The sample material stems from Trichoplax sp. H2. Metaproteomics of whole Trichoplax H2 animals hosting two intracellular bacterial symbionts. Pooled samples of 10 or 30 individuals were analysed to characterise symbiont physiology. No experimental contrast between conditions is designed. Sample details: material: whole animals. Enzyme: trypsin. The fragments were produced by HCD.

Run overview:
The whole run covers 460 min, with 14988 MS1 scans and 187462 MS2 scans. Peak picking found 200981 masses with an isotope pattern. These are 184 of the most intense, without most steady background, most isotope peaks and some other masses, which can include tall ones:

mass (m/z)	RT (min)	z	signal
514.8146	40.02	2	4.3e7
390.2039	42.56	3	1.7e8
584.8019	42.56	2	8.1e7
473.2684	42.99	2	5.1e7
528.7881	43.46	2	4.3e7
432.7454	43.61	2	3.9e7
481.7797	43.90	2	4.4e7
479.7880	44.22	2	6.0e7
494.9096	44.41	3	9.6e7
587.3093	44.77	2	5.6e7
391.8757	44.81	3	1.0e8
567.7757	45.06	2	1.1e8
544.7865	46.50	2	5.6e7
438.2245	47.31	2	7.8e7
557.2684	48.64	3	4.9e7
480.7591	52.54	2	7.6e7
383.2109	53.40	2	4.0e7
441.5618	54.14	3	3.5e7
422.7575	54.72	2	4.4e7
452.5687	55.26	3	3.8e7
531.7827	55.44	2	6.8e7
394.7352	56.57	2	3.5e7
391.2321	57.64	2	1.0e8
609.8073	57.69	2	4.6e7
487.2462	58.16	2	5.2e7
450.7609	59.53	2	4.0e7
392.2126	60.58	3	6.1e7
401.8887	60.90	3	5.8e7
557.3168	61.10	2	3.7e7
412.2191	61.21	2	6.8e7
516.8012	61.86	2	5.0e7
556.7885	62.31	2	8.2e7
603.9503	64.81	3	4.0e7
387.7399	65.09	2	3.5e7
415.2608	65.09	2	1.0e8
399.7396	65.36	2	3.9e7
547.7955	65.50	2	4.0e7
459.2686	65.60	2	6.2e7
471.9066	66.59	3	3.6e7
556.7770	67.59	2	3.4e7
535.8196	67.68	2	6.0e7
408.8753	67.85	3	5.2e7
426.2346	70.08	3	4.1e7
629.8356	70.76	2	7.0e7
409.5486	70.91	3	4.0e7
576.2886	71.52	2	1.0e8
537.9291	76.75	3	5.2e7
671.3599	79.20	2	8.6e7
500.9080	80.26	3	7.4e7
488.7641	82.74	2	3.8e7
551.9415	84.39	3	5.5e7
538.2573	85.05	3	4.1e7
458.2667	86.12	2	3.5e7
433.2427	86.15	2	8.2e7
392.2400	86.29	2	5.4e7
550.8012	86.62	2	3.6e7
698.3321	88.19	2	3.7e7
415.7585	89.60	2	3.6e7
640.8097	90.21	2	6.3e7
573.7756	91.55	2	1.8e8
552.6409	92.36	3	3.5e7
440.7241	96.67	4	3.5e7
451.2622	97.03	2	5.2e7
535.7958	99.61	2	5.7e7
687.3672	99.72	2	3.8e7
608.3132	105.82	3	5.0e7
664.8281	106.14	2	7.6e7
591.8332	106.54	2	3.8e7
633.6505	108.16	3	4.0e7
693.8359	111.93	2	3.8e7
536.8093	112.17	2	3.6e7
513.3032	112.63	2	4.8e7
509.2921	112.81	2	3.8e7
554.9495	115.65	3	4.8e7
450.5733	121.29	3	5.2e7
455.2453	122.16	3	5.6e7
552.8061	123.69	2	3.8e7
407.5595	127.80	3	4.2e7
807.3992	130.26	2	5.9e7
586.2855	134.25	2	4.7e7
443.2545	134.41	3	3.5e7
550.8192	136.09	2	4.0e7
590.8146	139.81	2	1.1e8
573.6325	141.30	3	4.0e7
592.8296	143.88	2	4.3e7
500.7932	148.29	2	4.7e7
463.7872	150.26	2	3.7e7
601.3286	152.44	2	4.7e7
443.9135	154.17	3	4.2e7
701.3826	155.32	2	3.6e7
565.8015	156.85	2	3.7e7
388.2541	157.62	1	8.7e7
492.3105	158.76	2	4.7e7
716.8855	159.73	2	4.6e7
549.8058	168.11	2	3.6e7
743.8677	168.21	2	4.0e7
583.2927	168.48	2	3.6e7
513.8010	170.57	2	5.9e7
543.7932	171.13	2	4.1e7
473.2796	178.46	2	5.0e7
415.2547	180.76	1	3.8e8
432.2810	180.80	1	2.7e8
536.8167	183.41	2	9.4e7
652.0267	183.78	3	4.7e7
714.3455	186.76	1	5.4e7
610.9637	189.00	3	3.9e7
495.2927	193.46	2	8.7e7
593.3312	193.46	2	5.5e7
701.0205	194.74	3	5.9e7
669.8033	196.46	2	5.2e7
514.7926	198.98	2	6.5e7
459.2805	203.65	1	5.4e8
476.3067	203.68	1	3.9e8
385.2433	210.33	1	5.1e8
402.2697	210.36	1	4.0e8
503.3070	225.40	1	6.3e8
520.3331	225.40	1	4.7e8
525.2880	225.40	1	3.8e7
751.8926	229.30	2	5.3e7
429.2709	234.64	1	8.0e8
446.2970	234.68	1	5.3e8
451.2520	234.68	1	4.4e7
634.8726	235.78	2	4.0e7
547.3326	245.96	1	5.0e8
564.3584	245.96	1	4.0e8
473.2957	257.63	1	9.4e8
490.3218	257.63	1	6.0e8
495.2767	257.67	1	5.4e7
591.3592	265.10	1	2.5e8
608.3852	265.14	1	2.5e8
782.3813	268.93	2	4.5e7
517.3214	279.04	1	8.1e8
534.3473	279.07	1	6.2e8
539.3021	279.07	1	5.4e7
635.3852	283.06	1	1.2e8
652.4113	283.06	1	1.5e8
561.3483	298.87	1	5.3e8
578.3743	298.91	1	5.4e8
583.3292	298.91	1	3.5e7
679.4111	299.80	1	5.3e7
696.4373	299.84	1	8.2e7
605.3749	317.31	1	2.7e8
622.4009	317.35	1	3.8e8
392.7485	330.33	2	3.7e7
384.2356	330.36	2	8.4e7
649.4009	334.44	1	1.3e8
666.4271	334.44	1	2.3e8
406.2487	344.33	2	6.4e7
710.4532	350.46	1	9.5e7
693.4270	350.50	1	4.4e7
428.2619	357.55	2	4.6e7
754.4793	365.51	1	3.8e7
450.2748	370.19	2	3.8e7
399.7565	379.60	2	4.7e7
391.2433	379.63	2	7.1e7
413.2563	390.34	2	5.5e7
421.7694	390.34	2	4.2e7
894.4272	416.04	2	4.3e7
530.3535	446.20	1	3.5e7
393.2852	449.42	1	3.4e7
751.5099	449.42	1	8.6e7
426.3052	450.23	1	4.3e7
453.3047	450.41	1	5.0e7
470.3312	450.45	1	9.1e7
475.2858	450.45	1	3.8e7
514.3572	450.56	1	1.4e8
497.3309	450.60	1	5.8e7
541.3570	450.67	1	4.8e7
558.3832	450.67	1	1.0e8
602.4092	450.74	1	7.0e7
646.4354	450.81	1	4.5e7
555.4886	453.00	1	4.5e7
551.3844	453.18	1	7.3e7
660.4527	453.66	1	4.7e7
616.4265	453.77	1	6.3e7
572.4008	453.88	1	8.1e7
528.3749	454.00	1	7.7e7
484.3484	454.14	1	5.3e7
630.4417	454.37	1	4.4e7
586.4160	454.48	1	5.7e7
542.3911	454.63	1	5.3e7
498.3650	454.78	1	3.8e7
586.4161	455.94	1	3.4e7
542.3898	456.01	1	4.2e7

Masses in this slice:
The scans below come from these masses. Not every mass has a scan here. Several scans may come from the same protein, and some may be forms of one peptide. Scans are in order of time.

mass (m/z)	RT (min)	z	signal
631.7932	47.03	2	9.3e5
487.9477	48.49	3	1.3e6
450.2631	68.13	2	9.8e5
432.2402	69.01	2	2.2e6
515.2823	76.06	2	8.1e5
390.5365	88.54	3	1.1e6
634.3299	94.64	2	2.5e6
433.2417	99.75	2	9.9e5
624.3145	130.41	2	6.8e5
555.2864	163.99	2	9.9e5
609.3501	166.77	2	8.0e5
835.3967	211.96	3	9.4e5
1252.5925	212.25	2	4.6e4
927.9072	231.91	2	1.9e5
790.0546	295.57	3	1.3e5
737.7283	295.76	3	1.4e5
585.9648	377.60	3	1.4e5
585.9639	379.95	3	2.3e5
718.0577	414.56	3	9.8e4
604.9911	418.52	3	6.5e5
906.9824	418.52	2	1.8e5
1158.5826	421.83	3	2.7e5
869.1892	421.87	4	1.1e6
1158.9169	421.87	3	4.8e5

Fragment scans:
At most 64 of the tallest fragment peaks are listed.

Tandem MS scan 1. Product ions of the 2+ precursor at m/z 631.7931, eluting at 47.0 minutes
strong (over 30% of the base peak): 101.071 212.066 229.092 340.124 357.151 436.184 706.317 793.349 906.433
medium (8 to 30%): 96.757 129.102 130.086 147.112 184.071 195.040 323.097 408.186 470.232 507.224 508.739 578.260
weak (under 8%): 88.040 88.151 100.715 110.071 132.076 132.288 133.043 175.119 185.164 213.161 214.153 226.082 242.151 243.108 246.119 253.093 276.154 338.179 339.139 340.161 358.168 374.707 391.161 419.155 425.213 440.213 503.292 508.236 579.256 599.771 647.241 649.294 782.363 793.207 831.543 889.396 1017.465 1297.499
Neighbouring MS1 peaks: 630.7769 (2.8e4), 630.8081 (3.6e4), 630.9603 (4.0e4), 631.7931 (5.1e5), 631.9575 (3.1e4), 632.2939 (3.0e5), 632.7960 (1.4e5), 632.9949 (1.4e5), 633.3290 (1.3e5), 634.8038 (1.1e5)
Leading candidate: NNQLSGAAAC[+57.0215]EK
Est. probability: 0.99
From: MRH domain-containing protein (TRIADDRAFT_55496, B3RV19, Trichoplax adhaerens)
Peaks accounted for:
- Imm-Q, 101.071
- y1-H2O+, 129.102
- y1-NH3+, 130.086
- Imm-C(cam), 133.043
- y1+, 147.112
- b2-NH3+, 212.066
- int QL-CO, 214.153
- b2+, 229.092
- int QL, 242.151
- int NQ, 243.108
- y2+, 276.154
- b3-H2O+, 339.139
- b3-NH3+, 340.124
- b3+, 357.151
- y3-NH3+, 419.155
- y3+, 436.184
- b4+, 470.232
- y4+, 507.224
- y10-H2O++, 508.739
- y5+, 578.260
- y6+, 649.294
- y7+, 706.317
- y8+, 793.349
- y9+, 906.433
- y10-NH3+, 1017.465

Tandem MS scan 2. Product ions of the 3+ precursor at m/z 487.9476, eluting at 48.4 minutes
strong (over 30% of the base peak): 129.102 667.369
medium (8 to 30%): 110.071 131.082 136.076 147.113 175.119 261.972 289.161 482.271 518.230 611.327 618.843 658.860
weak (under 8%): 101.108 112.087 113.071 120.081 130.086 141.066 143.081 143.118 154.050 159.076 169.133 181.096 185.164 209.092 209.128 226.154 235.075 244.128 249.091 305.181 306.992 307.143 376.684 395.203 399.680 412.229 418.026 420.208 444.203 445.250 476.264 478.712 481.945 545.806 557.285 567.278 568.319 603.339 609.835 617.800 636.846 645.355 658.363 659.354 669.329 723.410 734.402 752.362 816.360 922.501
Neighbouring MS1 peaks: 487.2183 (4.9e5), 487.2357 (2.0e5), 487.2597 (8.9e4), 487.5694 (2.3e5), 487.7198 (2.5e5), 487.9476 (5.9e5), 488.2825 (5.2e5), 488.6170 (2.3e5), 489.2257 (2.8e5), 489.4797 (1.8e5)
Leading candidate: KPTGRPTIPNRPQ
Est. probability: 0.95
From: dynamin GTPase (TRIADDRAFT_53484, B3RPC4, Trichoplax adhaerens)
Peaks accounted for:
- a1+, 101.108
- Imm-R-NH3, 112.087
- b2-NH3+, 209.128
- b2+, 226.154
- y2+, 244.128
- int PTGR, 412.229
- y12+++, 445.250
- p-H2O+++, 481.945
- p-NH3+++, 482.271
- y10++, 568.319
- y11-H2O++, 609.835
- y5+, 611.327
- y11++, 618.843
- y12-H2O++, 658.363
- y12-NH3++, 658.860
- y12++, 667.369
- y8+, 922.501

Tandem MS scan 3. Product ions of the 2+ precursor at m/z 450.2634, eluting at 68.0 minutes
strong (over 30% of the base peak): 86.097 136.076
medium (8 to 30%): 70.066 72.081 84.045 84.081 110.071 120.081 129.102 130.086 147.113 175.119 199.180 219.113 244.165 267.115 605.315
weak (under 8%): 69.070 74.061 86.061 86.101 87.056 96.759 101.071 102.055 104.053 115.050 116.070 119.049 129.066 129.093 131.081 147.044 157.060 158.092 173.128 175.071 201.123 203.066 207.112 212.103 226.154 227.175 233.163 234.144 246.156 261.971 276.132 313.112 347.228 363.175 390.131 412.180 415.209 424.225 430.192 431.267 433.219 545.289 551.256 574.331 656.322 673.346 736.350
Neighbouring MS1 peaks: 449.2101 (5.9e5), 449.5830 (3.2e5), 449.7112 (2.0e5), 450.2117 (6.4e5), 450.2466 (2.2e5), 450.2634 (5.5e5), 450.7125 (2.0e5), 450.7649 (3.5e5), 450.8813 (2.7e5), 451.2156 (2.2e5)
Leading candidate: IIQDSVPK
Est. probability: 0.95
From: dynamin GTPase (TRIADDRAFT_53484, B3RPC4, Trichoplax adhaerens)
Peaks accounted for:
- Imm-P, 70.066
- Imm-V, 72.081
- Imm-Q-NH3, 84.045
- Imm-K-NH3, 84.081
- Imm-L/I, 86.097
- Imm-Q, 101.071
- y1-H2O+, 129.102
- y1-NH3+, 130.086
- y1+, 147.113
- int DS-CO, 175.071
- a2+, 199.180
- int DS, 203.066
- y2-H2O+, 226.154
- b2+, 227.175
- y2+, 244.165
- int QDSV, 430.192
- y5+, 545.289
- y6-NH3+, 656.322
- y6+, 673.346

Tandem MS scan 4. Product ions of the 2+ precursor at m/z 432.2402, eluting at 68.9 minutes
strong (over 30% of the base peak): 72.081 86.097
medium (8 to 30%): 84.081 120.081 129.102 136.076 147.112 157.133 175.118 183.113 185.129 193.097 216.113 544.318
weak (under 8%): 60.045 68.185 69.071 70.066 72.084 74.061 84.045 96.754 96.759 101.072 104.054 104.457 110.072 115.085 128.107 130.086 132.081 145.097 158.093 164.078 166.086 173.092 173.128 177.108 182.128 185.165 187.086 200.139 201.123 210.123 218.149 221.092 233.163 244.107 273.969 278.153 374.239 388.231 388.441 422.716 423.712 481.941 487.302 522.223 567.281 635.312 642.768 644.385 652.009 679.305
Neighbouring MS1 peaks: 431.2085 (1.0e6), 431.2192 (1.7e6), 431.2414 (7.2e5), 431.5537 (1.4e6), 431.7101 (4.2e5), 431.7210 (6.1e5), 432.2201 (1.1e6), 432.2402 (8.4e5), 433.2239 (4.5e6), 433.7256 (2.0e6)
Leading candidate: GYVGVVNR
Est. probability: 0.70
From: dynamin GTPase (TRIADDRAFT_53484, B3RPC4, Trichoplax adhaerens), if the peptide is right
Peaks accounted for:
- Imm-V, 72.081
- Imm-Y, 136.076
- y1-NH3+, 158.093
- y1+, 175.118
- a2+, 193.097
- b2+, 221.092
- y3+, 388.231
- y4+, 487.302
- y5+, 544.318

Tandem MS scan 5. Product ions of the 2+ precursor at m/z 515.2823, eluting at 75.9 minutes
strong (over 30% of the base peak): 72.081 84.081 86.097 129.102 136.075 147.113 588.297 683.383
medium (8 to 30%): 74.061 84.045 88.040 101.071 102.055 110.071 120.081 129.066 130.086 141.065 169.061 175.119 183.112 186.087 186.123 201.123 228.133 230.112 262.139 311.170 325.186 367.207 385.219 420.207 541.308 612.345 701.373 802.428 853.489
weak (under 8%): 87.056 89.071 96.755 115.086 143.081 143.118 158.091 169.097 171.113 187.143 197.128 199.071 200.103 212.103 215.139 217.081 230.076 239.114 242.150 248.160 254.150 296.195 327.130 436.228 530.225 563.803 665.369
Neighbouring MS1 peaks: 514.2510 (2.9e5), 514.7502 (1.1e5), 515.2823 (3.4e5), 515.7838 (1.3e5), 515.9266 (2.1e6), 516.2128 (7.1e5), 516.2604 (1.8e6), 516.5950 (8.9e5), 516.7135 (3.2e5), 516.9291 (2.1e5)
Leading candidate: GAVTLPASGEK
Est. probability: 0.99
From: MRH domain-containing protein (TRIADDRAFT_55496, B3RV19, Trichoplax adhaerens)
Peaks accounted for:
- Imm-V, 72.081
- Imm-T, 74.061
- Imm-E-H2O, 84.045
- Imm-K-NH3, 84.081
- Imm-L/I, 86.097
- a2+, 101.071
- Imm-E, 102.055
- b2+, 129.066
- y1-H2O+, 129.102
- y1-NH3+, 130.086
- int AV-CO, 143.118
- y1+, 147.113
- int PA, 169.097
- int AV, 171.113
- int VT-H2O, 183.112
- int TL-CO, 187.143
- int TL-H2O, 197.128
- int VT, 201.123
- int TL, 215.139
- b3+, 228.133
- b4-H2O+, 311.170
- y4+, 420.207
- y6+, 588.297
- y7+, 701.373
- y8+, 802.428
Likely also present: ANDTQYGLAAGVHTK (3+), giving b2+ 186.087, y2+ 248.160, y3+ 385.219, y5+ 541.308, y6+ 612.345, y7+ 683.383, y9+ 853.489

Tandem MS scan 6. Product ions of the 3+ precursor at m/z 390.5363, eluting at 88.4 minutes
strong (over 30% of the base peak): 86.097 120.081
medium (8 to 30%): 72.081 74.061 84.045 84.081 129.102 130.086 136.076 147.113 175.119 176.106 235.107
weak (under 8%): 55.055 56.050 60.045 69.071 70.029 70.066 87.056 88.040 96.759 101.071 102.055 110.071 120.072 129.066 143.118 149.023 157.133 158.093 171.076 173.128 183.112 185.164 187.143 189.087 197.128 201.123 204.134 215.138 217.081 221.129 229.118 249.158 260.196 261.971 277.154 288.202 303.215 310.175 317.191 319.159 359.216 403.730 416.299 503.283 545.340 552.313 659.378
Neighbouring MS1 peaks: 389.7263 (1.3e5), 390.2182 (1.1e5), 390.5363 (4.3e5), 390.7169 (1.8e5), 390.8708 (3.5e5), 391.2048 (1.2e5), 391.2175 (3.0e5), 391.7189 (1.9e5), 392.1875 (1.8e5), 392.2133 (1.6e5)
Leading candidate: FTDFNEIRK
Est. probability: 0.80
From: dynamin GTPase (TRIADDRAFT_53484, B3RPC4, Trichoplax adhaerens), if the peptide is right
Peaks accounted for:
- y1++, 74.061
- Imm-E-H2O, 84.045
- Imm-K-NH3, 84.081
- Imm-L/I, 86.097
- Imm-N, 87.056
- Imm-D, 88.040
- Imm-E, 102.055
- Imm-F, 120.081
- y1-H2O+, 129.102
- y1-NH3+, 130.086
- y1+, 147.113
- int TD-CO, 189.087
- int TD, 217.081
- a2+, 221.129
- y2+, 303.215
- y6++, 403.730
- y3+, 416.299
- y4+, 545.340
- y5+, 659.378

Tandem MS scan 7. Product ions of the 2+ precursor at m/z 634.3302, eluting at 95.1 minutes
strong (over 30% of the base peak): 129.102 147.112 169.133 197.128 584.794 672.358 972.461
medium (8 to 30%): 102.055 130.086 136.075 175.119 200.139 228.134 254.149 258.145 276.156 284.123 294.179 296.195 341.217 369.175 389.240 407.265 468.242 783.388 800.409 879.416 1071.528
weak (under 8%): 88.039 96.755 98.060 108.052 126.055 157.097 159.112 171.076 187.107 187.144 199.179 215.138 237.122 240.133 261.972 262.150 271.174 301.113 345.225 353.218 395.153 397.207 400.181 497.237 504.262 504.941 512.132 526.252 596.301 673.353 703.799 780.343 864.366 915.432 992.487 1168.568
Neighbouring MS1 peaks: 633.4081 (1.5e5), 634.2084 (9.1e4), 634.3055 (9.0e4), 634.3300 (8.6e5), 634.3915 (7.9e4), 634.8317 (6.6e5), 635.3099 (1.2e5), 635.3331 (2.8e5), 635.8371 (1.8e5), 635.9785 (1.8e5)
Leading candidate: VPVGDQPADIEK
Est. probability: 0.99
From: dynamin GTPase (TRIADDRAFT_53484, B3RPC4, Trichoplax adhaerens)
Peaks accounted for:
- Imm-D, 88.039
- Imm-E, 102.055
- y1-H2O+, 129.102
- y1-NH3+, 130.086
- y1+, 147.112
- int VG, 157.097
- a2+, 169.133
- b2+, 197.128
- int PVG, 254.149
- y2-H2O+, 258.145
- y2+, 276.156
- int PAD, 284.123
- b3+, 296.195
- int GDQ, 301.113
- b4+, 353.218
- int PVGD, 369.175
- y3+, 389.240
- int PADI, 397.207
- int VGDQ, 400.181
- b5+, 468.242
- int PVGDQ, 497.237
- y4+, 504.262
- int PADIE, 526.252
- y11++, 584.794
- b6+, 596.301
- y6+, 672.358
- y7-NH3+, 783.388
- y7+, 800.409
- b9+, 879.416
- y8+, 915.432
- y9+, 972.461
- b10+, 992.487
- y10+, 1071.528
- y11+, 1168.568

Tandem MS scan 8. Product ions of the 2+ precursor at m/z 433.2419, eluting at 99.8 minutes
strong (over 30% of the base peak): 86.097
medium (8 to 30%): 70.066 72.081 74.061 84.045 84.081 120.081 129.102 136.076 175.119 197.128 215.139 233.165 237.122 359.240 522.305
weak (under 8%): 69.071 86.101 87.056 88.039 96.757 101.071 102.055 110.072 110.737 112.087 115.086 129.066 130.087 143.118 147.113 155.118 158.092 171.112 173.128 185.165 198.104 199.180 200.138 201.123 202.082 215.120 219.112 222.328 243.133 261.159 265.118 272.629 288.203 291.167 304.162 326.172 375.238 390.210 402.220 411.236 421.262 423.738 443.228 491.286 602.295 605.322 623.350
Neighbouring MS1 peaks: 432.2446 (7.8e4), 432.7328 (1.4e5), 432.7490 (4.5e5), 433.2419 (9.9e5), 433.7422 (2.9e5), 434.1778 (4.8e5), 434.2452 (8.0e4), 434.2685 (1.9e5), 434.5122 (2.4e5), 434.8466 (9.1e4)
Leading candidate: EITYAIR
Est. probability: 0.80
From: dynamin GTPase (TRIADDRAFT_53484, B3RPC4, Trichoplax adhaerens), if the peptide is right
Peaks accounted for:
- Imm-T, 74.061
- Imm-E-H2O, 84.045
- Imm-L/I, 86.097
- a1+, 102.055
- Imm-R-NH3, 112.087
- Imm-Y, 136.076
- y1-NH3+, 158.092
- y1+, 175.119
- a2+, 215.139
- int TY-CO, 237.122
- b2+, 243.133
- int TY, 265.118
- y2+, 288.203
- b3-H2O+, 326.172
- y3+, 359.240
- y4+, 522.305
- y5+, 623.350

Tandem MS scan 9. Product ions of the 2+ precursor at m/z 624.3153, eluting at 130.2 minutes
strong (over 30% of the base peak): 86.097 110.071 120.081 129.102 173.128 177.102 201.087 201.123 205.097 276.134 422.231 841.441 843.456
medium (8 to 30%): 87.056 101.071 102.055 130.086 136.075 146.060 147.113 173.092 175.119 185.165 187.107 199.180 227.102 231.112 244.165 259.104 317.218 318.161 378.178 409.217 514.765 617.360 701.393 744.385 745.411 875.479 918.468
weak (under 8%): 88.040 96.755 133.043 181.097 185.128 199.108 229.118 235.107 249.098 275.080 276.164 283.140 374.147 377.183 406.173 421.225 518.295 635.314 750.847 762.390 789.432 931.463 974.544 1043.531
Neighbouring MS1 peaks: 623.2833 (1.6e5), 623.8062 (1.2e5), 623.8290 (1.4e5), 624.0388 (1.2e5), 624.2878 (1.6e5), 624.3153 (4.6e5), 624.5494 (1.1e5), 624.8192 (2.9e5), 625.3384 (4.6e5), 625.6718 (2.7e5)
Leading candidate: GFAEPEVNSGLK
Est. probability: 0.99
From: MRH domain-containing protein (TRIADDRAFT_55496, B3RV19, Trichoplax adhaerens)
Peaks accounted for:
- Imm-L/I, 86.097
- Imm-N, 87.056
- Imm-E, 102.055
- Imm-F, 120.081
- y1-H2O+, 129.102
- y1-NH3+, 130.086
- y1+, 147.113
- int AE-CO, 173.092
- a2+, 177.102
- int EP-CO, 199.108
- int AE, 201.087
- int EV-CO, 201.123
- b2+, 205.097
- int EP, 227.102
- int EV, 229.118
- int NSG, 259.104
- b3+, 276.134
- y3+, 317.218
- y8++, 422.231
- y5+, 518.295
- y6+, 617.360
- y8+, 843.456
- y10+, 1043.531

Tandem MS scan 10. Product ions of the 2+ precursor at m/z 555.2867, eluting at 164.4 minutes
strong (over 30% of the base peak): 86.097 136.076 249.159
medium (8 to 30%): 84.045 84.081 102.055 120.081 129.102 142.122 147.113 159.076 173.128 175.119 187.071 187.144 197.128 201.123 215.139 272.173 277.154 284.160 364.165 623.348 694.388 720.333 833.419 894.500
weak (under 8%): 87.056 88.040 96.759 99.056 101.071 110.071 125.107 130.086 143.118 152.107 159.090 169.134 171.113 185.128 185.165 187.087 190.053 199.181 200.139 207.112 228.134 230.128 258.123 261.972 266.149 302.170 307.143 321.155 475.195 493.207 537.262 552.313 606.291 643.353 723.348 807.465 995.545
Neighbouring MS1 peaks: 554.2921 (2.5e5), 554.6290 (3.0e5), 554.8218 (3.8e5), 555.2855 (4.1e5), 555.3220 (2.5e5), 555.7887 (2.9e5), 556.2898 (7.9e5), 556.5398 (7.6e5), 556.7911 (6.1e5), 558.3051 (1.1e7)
Leading candidate: YLLNLEGC[+57.0215]K
Est. probability: 0.99
From: dynamin GTPase (TRIADDRAFT_53484, B3RPC4, Trichoplax adhaerens)
Peaks accounted for:
- Imm-E-H2O, 84.045
- Imm-K-NH3, 84.081
- Imm-L/I, 86.097
- Imm-N, 87.056
- Imm-E, 102.055
- y1-H2O+, 129.102
- y1-NH3+, 130.086
- Imm-Y, 136.076
- y1+, 147.113
- int EG-CO, 159.076
- int EG, 187.071
- int LN-CO, 200.139
- int LN, 228.134
- a2+, 249.159
- b2+, 277.154
- y2+, 307.143
- y3+, 364.165
- y4-H2O+, 475.195
- y4+, 493.207
- y5+, 606.291
- y6+, 720.333
- y7+, 833.419
Likely also present: LTSLAATIYR (2+), giving y1+ 175.119, b2+ 215.139, b3+ 302.170, y4+ 552.313, y5+ 623.348, y6+ 694.388, y8+ 894.500, y9+ 995.545

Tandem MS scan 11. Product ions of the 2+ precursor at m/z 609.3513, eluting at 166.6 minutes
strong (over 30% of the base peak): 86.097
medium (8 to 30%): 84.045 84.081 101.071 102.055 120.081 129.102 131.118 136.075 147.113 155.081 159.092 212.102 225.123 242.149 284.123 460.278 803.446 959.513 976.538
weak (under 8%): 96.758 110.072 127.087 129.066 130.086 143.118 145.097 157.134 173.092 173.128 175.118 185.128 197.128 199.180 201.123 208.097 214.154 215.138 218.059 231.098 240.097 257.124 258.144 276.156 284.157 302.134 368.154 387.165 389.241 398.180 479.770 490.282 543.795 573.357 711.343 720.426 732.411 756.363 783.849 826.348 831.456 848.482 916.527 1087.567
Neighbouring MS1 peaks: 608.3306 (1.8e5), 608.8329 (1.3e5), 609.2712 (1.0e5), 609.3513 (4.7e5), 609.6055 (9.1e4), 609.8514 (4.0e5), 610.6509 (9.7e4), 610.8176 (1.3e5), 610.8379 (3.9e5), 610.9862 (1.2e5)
Leading candidate: LQQQFLALEK
Est. probability: 0.90
From: dynamin GTPase (TRIADDRAFT_53484, B3RPC4, Trichoplax adhaerens)
Peaks accounted for:
- Imm-E-H2O, 84.045
- Imm-K-NH3, 84.081
- Imm-L/I, 86.097
- Imm-Q, 101.071
- Imm-E, 102.055
- Imm-F, 120.081
- y1-H2O+, 129.102
- y1-NH3+, 130.086
- y1+, 147.113
- int LA-CO, 157.134
- int LA, 185.128
- a2+, 214.154
- b2-NH3+, 225.123
- b2+, 242.149
- int QQ, 257.124
- y2-H2O+, 258.144
- y2+, 276.156
- y3+, 389.241
- y4+, 460.278
- y8-H2O++, 479.770
- y9-H2O++, 543.795
- y5+, 573.357
- y6+, 720.426
- y7-NH3+, 831.456
- y7+, 848.482
- y8-NH3+, 959.513
- y8+, 976.538
- y9-NH3+, 1087.567

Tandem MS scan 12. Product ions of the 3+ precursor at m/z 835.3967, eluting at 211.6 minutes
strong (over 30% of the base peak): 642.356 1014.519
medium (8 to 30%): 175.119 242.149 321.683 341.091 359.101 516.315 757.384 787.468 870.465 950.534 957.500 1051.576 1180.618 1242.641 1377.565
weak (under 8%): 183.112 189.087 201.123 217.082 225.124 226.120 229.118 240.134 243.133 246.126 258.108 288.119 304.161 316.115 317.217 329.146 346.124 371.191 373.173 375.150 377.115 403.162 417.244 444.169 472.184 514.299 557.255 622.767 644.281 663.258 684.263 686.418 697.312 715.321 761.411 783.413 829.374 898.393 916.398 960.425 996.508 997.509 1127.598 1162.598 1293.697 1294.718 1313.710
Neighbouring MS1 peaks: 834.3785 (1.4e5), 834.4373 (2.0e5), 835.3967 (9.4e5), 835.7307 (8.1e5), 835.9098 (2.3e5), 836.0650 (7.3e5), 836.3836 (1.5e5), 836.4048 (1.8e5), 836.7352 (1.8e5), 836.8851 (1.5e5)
Leading candidate: LQEADSAGGSSSTADLGSLDPQLER
Est. probability: 0.99
From: dynamin GTPase (TRIADDRAFT_53484, B3RPC4, Trichoplax adhaerens)
Peaks accounted for:
- y1+, 175.119
- int SL-H2O, 183.112
- int ST, 189.087
- int SL, 201.123
- b2-NH3+, 225.124
- int PQ, 226.120
- int DL, 229.118
- b2+, 242.149
- int LE, 243.133
- int QE, 258.108
- int TAD, 288.119
- y2+, 304.161
- int EAD, 316.115
- y5++, 321.683
- int QEA, 329.146
- b3+, 371.191
- int DLGS, 373.173
- int STAD, 375.150
- y3+, 417.244
- int QEAD, 444.169
- b5+, 557.255
- y5+, 642.356
- b6+, 644.281
- b7-H2O+, 697.312
- b7+, 715.321
- y6+, 757.384
- b9+, 829.374
- y7+, 870.465
- b10-H2O+, 898.393
- b10+, 916.398
- y8+, 957.500
- y9-H2O+, 996.508
- y9-H2O+ isotope, 997.509
- y9+, 1014.519
- y10+, 1127.598
- y11+, 1242.641
- b15+, 1377.565

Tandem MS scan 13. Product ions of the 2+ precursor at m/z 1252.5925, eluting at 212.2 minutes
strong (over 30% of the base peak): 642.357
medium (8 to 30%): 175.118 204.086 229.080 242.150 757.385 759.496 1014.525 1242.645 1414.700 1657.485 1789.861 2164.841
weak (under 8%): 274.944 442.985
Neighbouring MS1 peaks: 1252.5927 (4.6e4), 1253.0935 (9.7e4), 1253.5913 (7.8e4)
The same neutral mass as scan 12, in a different charge state. Recurring here: scan 12's b2+, y1+, y5+, y6+, y9+ and y11+.
Leading candidate: LQEADSAGGSSSTADLGSLDPQLER
Est. probability: 0.90
From: dynamin GTPase (TRIADDRAFT_53484, B3RPC4, Trichoplax adhaerens)
Peaks accounted for:
- y1+, 175.118
- b2+, 242.150
- y5+, 642.357
- y6+, 757.385
- y9+, 1014.525
- y11+, 1242.645
- y13+, 1414.700
- y18+, 1789.861

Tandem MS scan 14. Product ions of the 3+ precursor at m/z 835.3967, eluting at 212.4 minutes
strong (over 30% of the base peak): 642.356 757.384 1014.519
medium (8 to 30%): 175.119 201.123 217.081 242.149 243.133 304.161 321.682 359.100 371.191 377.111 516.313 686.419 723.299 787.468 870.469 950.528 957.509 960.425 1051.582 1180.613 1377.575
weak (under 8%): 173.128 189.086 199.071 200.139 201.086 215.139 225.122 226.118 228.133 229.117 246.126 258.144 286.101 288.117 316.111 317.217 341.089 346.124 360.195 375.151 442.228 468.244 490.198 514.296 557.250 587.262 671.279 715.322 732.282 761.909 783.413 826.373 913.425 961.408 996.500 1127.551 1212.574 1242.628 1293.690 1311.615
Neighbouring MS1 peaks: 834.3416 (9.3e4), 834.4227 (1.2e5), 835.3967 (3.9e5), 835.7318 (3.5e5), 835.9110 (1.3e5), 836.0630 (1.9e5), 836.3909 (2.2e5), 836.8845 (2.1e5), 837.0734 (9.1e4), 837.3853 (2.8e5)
Same precursor as scan 12. Recurring here: scan 12's y2+, y5+, y5++, y6+, y7+, y8+, y9+ and y11+.
Leading candidate: LQEADSAGGSSSTADLGSLDPQLER
Est. probability: 0.99
From: dynamin GTPase (TRIADDRAFT_53484, B3RPC4, Trichoplax adhaerens)
Peaks accounted for:
- int SL-CO, 173.128
- y1+, 175.119
- int ST, 189.086
- int EA, 201.086
- int SL, 201.123
- int LE-CO, 215.139
- b2-NH3+, 225.122
- int PQ, 226.118
- int DL, 229.117
- b2+, 242.149
- int LE, 243.133
- int LGS, 258.144
- int TAD, 288.117
- y2+, 304.161
- int EAD, 316.111
- y5++, 321.682
- b3+, 371.191
- int STAD, 375.151
- b4+, 442.228
- int PQLE, 468.244
- b5+, 557.250
- y5+, 642.356
- b7+, 715.322
- y6+, 757.384
- y7+, 870.469
- y8+, 957.509
- y9-H2O+, 996.500
- y9+, 1014.519
- y11+, 1242.628
- b15+, 1377.575

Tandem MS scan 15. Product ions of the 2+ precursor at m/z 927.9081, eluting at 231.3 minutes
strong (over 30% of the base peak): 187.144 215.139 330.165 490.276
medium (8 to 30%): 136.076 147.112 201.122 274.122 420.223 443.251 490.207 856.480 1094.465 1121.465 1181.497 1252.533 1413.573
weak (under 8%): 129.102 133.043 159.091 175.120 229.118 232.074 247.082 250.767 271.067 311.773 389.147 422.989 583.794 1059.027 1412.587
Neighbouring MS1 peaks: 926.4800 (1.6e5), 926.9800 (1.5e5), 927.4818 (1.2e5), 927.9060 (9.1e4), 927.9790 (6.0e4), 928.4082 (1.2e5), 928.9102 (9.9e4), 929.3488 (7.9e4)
Leading candidate: TLDLC[+57.0215]ASSDEDLDSWK
Est. probability: 0.99
From: dynamin GTPase (TRIADDRAFT_53484, B3RPC4, Trichoplax adhaerens)
Peaks accounted for:
- y1-H2O+, 129.102
- Imm-C(cam), 133.043
- y1+, 147.112
- Imm-W, 159.091
- a2+, 187.144
- int LD-CO, 201.122
- b2+, 215.139
- int LD, 229.118
- int C[+57.0215]A, 232.074
- int LC[+57.0215], 274.122
- b3+, 330.165
- int DLC[+57.0215], 389.147
- y3+, 420.223
- b4+, 443.251
- y9+, 1094.465
- y10+, 1181.497
- y11+, 1252.533

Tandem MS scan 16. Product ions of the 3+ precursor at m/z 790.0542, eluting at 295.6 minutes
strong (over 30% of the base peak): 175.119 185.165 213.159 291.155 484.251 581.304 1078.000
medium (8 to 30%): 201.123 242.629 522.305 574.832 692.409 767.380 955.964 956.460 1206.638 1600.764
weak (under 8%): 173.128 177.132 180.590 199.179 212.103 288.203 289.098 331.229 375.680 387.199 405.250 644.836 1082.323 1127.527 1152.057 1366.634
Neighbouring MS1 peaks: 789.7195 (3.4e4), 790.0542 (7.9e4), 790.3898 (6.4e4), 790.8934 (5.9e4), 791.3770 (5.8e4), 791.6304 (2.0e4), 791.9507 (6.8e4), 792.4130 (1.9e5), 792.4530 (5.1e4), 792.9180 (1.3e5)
Leading candidate: unknown

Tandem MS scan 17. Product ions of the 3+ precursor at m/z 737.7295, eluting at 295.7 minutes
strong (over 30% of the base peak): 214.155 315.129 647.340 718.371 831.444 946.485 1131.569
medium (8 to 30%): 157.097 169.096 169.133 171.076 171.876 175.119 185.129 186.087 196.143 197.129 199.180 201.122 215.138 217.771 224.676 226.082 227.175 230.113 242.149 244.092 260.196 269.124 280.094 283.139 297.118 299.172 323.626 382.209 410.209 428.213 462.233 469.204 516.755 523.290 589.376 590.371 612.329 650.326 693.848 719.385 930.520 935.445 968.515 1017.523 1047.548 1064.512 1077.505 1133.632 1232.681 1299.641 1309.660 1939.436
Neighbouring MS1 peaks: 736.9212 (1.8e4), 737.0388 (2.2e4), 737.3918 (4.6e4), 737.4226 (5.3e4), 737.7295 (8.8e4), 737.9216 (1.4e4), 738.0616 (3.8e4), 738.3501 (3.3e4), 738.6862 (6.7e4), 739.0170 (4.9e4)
Leading candidate: ENALILAVSPANADLANSDALK via the M+1 peak
Est. probability: 0.99
From: dynamin GTPase (TRIADDRAFT_53484, B3RPC4, Trichoplax adhaerens)
Peaks accounted for:
- int PA, 169.096
- int AL, 185.129
- int NA, 186.087
- int LI-CO, 199.180
- b2-H2O+, 226.082
- int LI, 227.175
- b2+, 244.092
- y2+, 260.196
- int PAN, 283.139
- b3-H2O+, 297.118
- int NAL, 299.172
- b3+, 315.129
- b4-H2O+, 410.209
- b4+, 428.213
- int PANAD, 469.204
- b5-H2O+, 523.290
- y6+, 647.340
- y13++, 650.326
- y14++, 693.848
- y7+, 718.371
- y8+, 831.444
- y9+, 946.485
- y10+, 1017.523
- y11+, 1131.569
- y13+, 1299.641

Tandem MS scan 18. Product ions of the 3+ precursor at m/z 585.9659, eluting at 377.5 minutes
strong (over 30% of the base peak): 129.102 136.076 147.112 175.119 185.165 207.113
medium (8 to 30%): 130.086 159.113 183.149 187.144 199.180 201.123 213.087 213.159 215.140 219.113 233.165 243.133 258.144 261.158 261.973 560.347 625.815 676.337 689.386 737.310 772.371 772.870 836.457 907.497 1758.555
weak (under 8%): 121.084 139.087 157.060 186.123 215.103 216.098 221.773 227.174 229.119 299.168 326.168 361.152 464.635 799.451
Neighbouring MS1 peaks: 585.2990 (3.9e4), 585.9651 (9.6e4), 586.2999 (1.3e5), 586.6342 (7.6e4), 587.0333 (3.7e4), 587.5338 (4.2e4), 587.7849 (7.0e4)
Leading candidate: SGLFTPDMAFEGVTKR
Est. probability: 0.90
From: dynamin GTPase (TRIADDRAFT_53484, B3RPC4, Trichoplax adhaerens)
Peaks accounted for:
- y1+, 175.119
- b3+, 258.144
- y5+, 560.347
- y11++, 625.815
- y12++, 676.337
- y6+, 689.386
- y7+, 836.457
- y8+, 907.497

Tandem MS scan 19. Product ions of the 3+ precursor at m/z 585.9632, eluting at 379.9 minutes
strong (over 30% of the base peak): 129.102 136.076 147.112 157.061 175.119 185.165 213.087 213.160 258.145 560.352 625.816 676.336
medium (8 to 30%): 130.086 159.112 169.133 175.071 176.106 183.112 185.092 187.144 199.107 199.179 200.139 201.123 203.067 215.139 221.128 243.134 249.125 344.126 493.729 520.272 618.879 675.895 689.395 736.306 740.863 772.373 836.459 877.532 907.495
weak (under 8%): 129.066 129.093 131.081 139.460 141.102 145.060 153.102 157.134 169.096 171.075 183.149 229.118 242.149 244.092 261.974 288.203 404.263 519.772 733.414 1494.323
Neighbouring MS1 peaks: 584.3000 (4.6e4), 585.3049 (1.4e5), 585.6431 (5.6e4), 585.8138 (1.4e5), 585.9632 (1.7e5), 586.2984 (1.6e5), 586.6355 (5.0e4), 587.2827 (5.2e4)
The same precursor as scan 18, but 2 min later. Recurring here: scan 18's b3+, y1+, y5+, y6+, y7+, y8+, y11++ and y12++.
Leading candidate: SGLFTPDMAFEGVTKR
Est. probability: 0.99
From: dynamin GTPase (TRIADDRAFT_53484, B3RPC4, Trichoplax adhaerens)
Peaks accounted for:
- b2+, 145.060
- y1+, 175.119
- b3+, 258.145
- int PDM, 344.126
- y3+, 404.263
- y9++, 519.772
- y5+, 560.352
- y11++, 625.816
- y12++, 676.336
- y6+, 689.395
- y13-H2O++, 740.863
- y7+, 836.459
- y8+, 907.495

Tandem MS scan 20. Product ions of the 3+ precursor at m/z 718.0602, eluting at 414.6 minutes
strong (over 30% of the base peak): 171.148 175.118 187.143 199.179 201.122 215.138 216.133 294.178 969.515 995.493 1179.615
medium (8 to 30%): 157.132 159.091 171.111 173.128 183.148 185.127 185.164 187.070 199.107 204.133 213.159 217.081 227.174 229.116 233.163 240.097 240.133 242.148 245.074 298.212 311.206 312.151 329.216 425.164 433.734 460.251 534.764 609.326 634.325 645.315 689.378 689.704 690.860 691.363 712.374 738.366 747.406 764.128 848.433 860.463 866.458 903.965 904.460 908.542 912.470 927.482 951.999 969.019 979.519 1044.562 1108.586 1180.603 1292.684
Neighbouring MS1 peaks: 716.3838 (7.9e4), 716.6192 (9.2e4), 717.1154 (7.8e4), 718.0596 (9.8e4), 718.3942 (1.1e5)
Leading candidate: SKLQQQFLALEKEVSEFK
Est. probability: 0.99
From: dynamin GTPase (TRIADDRAFT_53484, B3RPC4, Trichoplax adhaerens)
Peaks accounted for:
- b2-NH3+, 199.107
- b2+, 216.133
- y2+, 294.178
- int LAL, 298.212
- b3-H2O+, 311.206
- b3+, 329.216
- y7++, 433.734
- int QFLA, 460.251
- y5+, 609.326
- p-NH3+++, 712.374
- y6+, 738.366
- y14++, 848.433
- b7+, 860.463
- y7+, 866.458
- y15-NH3++, 903.965
- y15-NH3++ isotope, 904.460
- y15++, 912.470
- y16++, 969.019
- y16++ isotope, 969.515
- y8+, 995.493
- b9+, 1044.562
- y9+, 1108.586
- y10+, 1179.615
- y11+, 1292.684

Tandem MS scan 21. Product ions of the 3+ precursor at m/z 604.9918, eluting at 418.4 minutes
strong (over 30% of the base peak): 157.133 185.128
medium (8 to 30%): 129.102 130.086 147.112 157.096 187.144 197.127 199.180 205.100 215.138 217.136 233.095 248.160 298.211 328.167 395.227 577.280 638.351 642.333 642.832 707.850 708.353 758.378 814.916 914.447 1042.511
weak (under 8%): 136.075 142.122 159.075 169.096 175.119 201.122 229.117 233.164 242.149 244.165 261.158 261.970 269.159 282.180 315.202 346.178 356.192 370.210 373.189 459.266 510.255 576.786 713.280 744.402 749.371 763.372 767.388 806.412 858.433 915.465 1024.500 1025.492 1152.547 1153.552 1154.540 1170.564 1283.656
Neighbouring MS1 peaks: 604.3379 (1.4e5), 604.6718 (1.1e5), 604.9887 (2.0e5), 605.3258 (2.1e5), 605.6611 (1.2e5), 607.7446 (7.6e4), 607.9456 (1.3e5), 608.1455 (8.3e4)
Leading candidate: ALLTMIQQFEKDFTK
Est. probability: 0.99
From: dynamin GTPase (TRIADDRAFT_53484, B3RPC4, Trichoplax adhaerens)
Peaks accounted for:
- y1-H2O+, 129.102
- y1-NH3+, 130.086
- y1+, 147.112
- a2+, 157.133
- b2+, 185.128
- int LT-CO, 187.144
- int LT-H2O, 197.127
- int TM-CO, 205.100
- int LT, 215.138
- int TM, 233.095
- int IQ, 242.149
- y2+, 248.160
- b3+, 298.211
- int LTM-H2O, 328.167
- int LTM, 346.178
- int IQQ, 370.210
- int MIQ, 373.189
- y3+, 395.227
- y4+, 510.255
- y9-H2O++, 576.786
- y9-NH3++, 577.280
- y5+, 638.351
- y10++, 642.333
- y10++ isotope, 642.832
- y11++, 707.850
- y11++ isotope, 708.353
- y6-H2O+, 749.371
- y12++, 758.378
- y6+, 767.388
- y13-NH3++, 806.412
- y13++, 814.916
- y7+, 914.447
- y8-H2O+, 1024.500
- y8-NH3+, 1025.492
- y8+, 1042.511
- y9-H2O+, 1152.547
- y9-NH3+, 1153.552
- y9+, 1170.564
- y10+, 1283.656

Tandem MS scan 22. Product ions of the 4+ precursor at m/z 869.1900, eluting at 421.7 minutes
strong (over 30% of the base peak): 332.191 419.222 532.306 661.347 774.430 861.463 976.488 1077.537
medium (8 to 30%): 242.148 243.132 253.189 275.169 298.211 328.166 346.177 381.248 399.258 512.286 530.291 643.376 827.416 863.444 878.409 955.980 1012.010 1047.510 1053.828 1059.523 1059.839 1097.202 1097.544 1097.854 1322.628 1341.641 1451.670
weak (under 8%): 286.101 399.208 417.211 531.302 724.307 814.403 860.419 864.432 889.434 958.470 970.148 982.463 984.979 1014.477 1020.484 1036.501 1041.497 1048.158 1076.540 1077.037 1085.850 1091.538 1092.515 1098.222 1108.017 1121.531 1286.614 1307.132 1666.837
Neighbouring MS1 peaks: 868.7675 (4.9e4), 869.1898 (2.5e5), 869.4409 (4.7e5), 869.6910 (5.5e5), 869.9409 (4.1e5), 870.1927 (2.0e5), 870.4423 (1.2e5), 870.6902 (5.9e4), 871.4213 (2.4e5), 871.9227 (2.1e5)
Leading candidate: ALLTMIQQFEKDFTKDIEGSTTDSLELSGGAK
Est. probability: 0.99
From: dynamin GTPase (TRIADDRAFT_53484, B3RPC4, Trichoplax adhaerens)
Peaks accounted for:
- int IQ, 242.148
- int IE, 243.132
- y3+, 275.169
- b3+, 298.211
- int LTM-H2O, 328.166
- y4+, 332.191
- int LTM, 346.177
- b4-H2O+, 381.248
- b4+, 399.258
- y5+, 419.222
- b5-H2O+, 512.286
- y6+, 532.306
- b6+, 643.376
- y7+, 661.347
- y8+, 774.430
- y9+, 861.463
- y10-H2O+, 958.470
- y10+, 976.488
- b18++, 1076.540
- b18++ isotope, 1077.037
- y11+, 1077.537
- y30+++, 1097.202
- y30+++ isotope, 1097.544
- b23++, 1307.132
- y14+, 1322.628
- b24-H2O++, 1341.641
- y15+, 1451.670
- b14+, 1666.837

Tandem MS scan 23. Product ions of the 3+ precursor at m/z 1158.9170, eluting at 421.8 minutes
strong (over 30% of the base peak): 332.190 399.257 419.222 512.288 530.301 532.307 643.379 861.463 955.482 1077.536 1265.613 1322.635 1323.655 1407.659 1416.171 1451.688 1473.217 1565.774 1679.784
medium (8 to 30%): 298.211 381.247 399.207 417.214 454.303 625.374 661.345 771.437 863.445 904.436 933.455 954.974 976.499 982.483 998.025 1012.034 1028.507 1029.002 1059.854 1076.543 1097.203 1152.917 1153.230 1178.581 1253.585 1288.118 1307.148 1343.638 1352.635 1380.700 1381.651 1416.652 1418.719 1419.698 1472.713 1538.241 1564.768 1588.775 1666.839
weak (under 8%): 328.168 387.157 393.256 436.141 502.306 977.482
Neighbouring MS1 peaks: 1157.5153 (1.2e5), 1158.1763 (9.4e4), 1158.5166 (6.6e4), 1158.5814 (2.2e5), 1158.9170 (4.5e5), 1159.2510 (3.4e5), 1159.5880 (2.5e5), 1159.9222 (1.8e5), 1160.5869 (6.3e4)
Leading candidate: ALLTMIQQFEKDFTKDIEGSTTDSLELSGGAK via the M+1 peak
Est. probability: 0.99
From: dynamin GTPase (TRIADDRAFT_53484, B3RPC4, Trichoplax adhaerens)
Peaks accounted for:
- b3+, 298.211
- y4+, 332.190
- b4-H2O+, 381.247
- b4+, 399.257
- y5+, 419.222
- b5-H2O+, 512.288
- b5+, 530.301
- y6+, 532.307
- b6-H2O+, 625.374
- b6+, 643.379
- y7+, 661.345
- b7+, 771.437
- y9+, 861.463
- y18++, 904.436
- y19++, 954.974
- b16++, 955.482
- y10+, 976.499
- b17++, 1012.034
- y20++, 1028.507
- y20++ isotope, 1029.002
- b18++, 1076.543
- y11+, 1077.536
- y30+++, 1097.203
- p-NH3+++, 1152.917
- y12+, 1178.581
- y13+, 1265.613
- y24++, 1288.118
- b23++, 1307.148
- y14+, 1322.635
- y25-NH3++, 1343.638
- y26-NH3++, 1407.659
- y26++, 1416.171
- b12+, 1418.719
- y15+, 1451.688
- y27++, 1472.713
- y27++ isotope, 1473.217
- y28++, 1538.241
- y16+, 1564.768
- b13+, 1565.774
- y29++, 1588.775
- b14+, 1666.839
- y17+, 1679.784

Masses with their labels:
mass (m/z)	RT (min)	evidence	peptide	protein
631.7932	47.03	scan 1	NNQLSGAAAC[+57.0215]EK	MRH domain-containing protein (B3RV19)
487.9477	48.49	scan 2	KPTGRPTIPNRPQ	dynamin GTPase (B3RPC4)
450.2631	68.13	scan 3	IIQDSVPK	dynamin GTPase (B3RPC4)
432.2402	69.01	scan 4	GYVGVVNR (uncertain)	dynamin GTPase (B3RPC4), if the peptide is right
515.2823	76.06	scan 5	GAVTLPASGEK	MRH domain-containing protein (B3RV19)
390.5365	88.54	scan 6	FTDFNEIRK (uncertain)	dynamin GTPase (B3RPC4), if the peptide is right
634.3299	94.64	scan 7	VPVGDQPADIEK	dynamin GTPase (B3RPC4)
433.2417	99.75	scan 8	EITYAIR (uncertain)	dynamin GTPase (B3RPC4), if the peptide is right
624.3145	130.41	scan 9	GFAEPEVNSGLK	MRH domain-containing protein (B3RV19)
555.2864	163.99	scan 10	YLLNLEGC[+57.0215]K	dynamin GTPase (B3RPC4)
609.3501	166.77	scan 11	LQQQFLALEK	dynamin GTPase (B3RPC4)
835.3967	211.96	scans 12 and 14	LQEADSAGGSSSTADLGSLDPQLER	dynamin GTPase (B3RPC4)
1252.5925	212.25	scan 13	LQEADSAGGSSSTADLGSLDPQLER	dynamin GTPase (B3RPC4)
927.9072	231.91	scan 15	TLDLC[+57.0215]ASSDEDLDSWK	dynamin GTPase (B3RPC4)
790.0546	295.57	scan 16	no label	-
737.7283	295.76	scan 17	ENALILAVSPANADLANSDALK via the M+1 peak	dynamin GTPase (B3RPC4)
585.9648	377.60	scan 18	SGLFTPDMAFEGVTKR	dynamin GTPase (B3RPC4)
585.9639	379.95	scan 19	SGLFTPDMAFEGVTKR	dynamin GTPase (B3RPC4)
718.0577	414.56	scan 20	SKLQQQFLALEKEVSEFK	dynamin GTPase (B3RPC4)
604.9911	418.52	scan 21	ALLTMIQQFEKDFTK	dynamin GTPase (B3RPC4)
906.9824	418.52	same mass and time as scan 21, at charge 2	ALLTMIQQFEKDFTK	dynamin GTPase (B3RPC4)
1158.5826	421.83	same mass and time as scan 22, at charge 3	ALLTMIQQFEKDFTKDIEGSTTDSLELSGGAK	dynamin GTPase (B3RPC4)
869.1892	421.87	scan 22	ALLTMIQQFEKDFTKDIEGSTTDSLELSGGAK	dynamin GTPase (B3RPC4)
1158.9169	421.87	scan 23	ALLTMIQQFEKDFTKDIEGSTTDSLELSGGAK via the M+1 peak	dynamin GTPase (B3RPC4)

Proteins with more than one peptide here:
- Scans 1, 5 and 9: 3 peptides of MRH domain-containing protein (TRIADDRAFT_55496, B3RV19, Trichoplax adhaerens). These scans cover residues 250-260, 362-373 and 508-519 of its 862 residues.
- Scans 2, 3, 7, 10, 11, 12, 13, 14, 15, 17, 18, 19, 20, 21, 22 and 23: 12 peptides of dynamin GTPase (TRIADDRAFT_53484, B3RPC4, Trichoplax adhaerens). These scans cover residues 144-155, 168-189, 299-316, 329-360, 399-414, 558-566, 598-613, 626-650, 669-676 and 791-803 of its 803 residues. Scans 4, 6 and 8 may belong here too.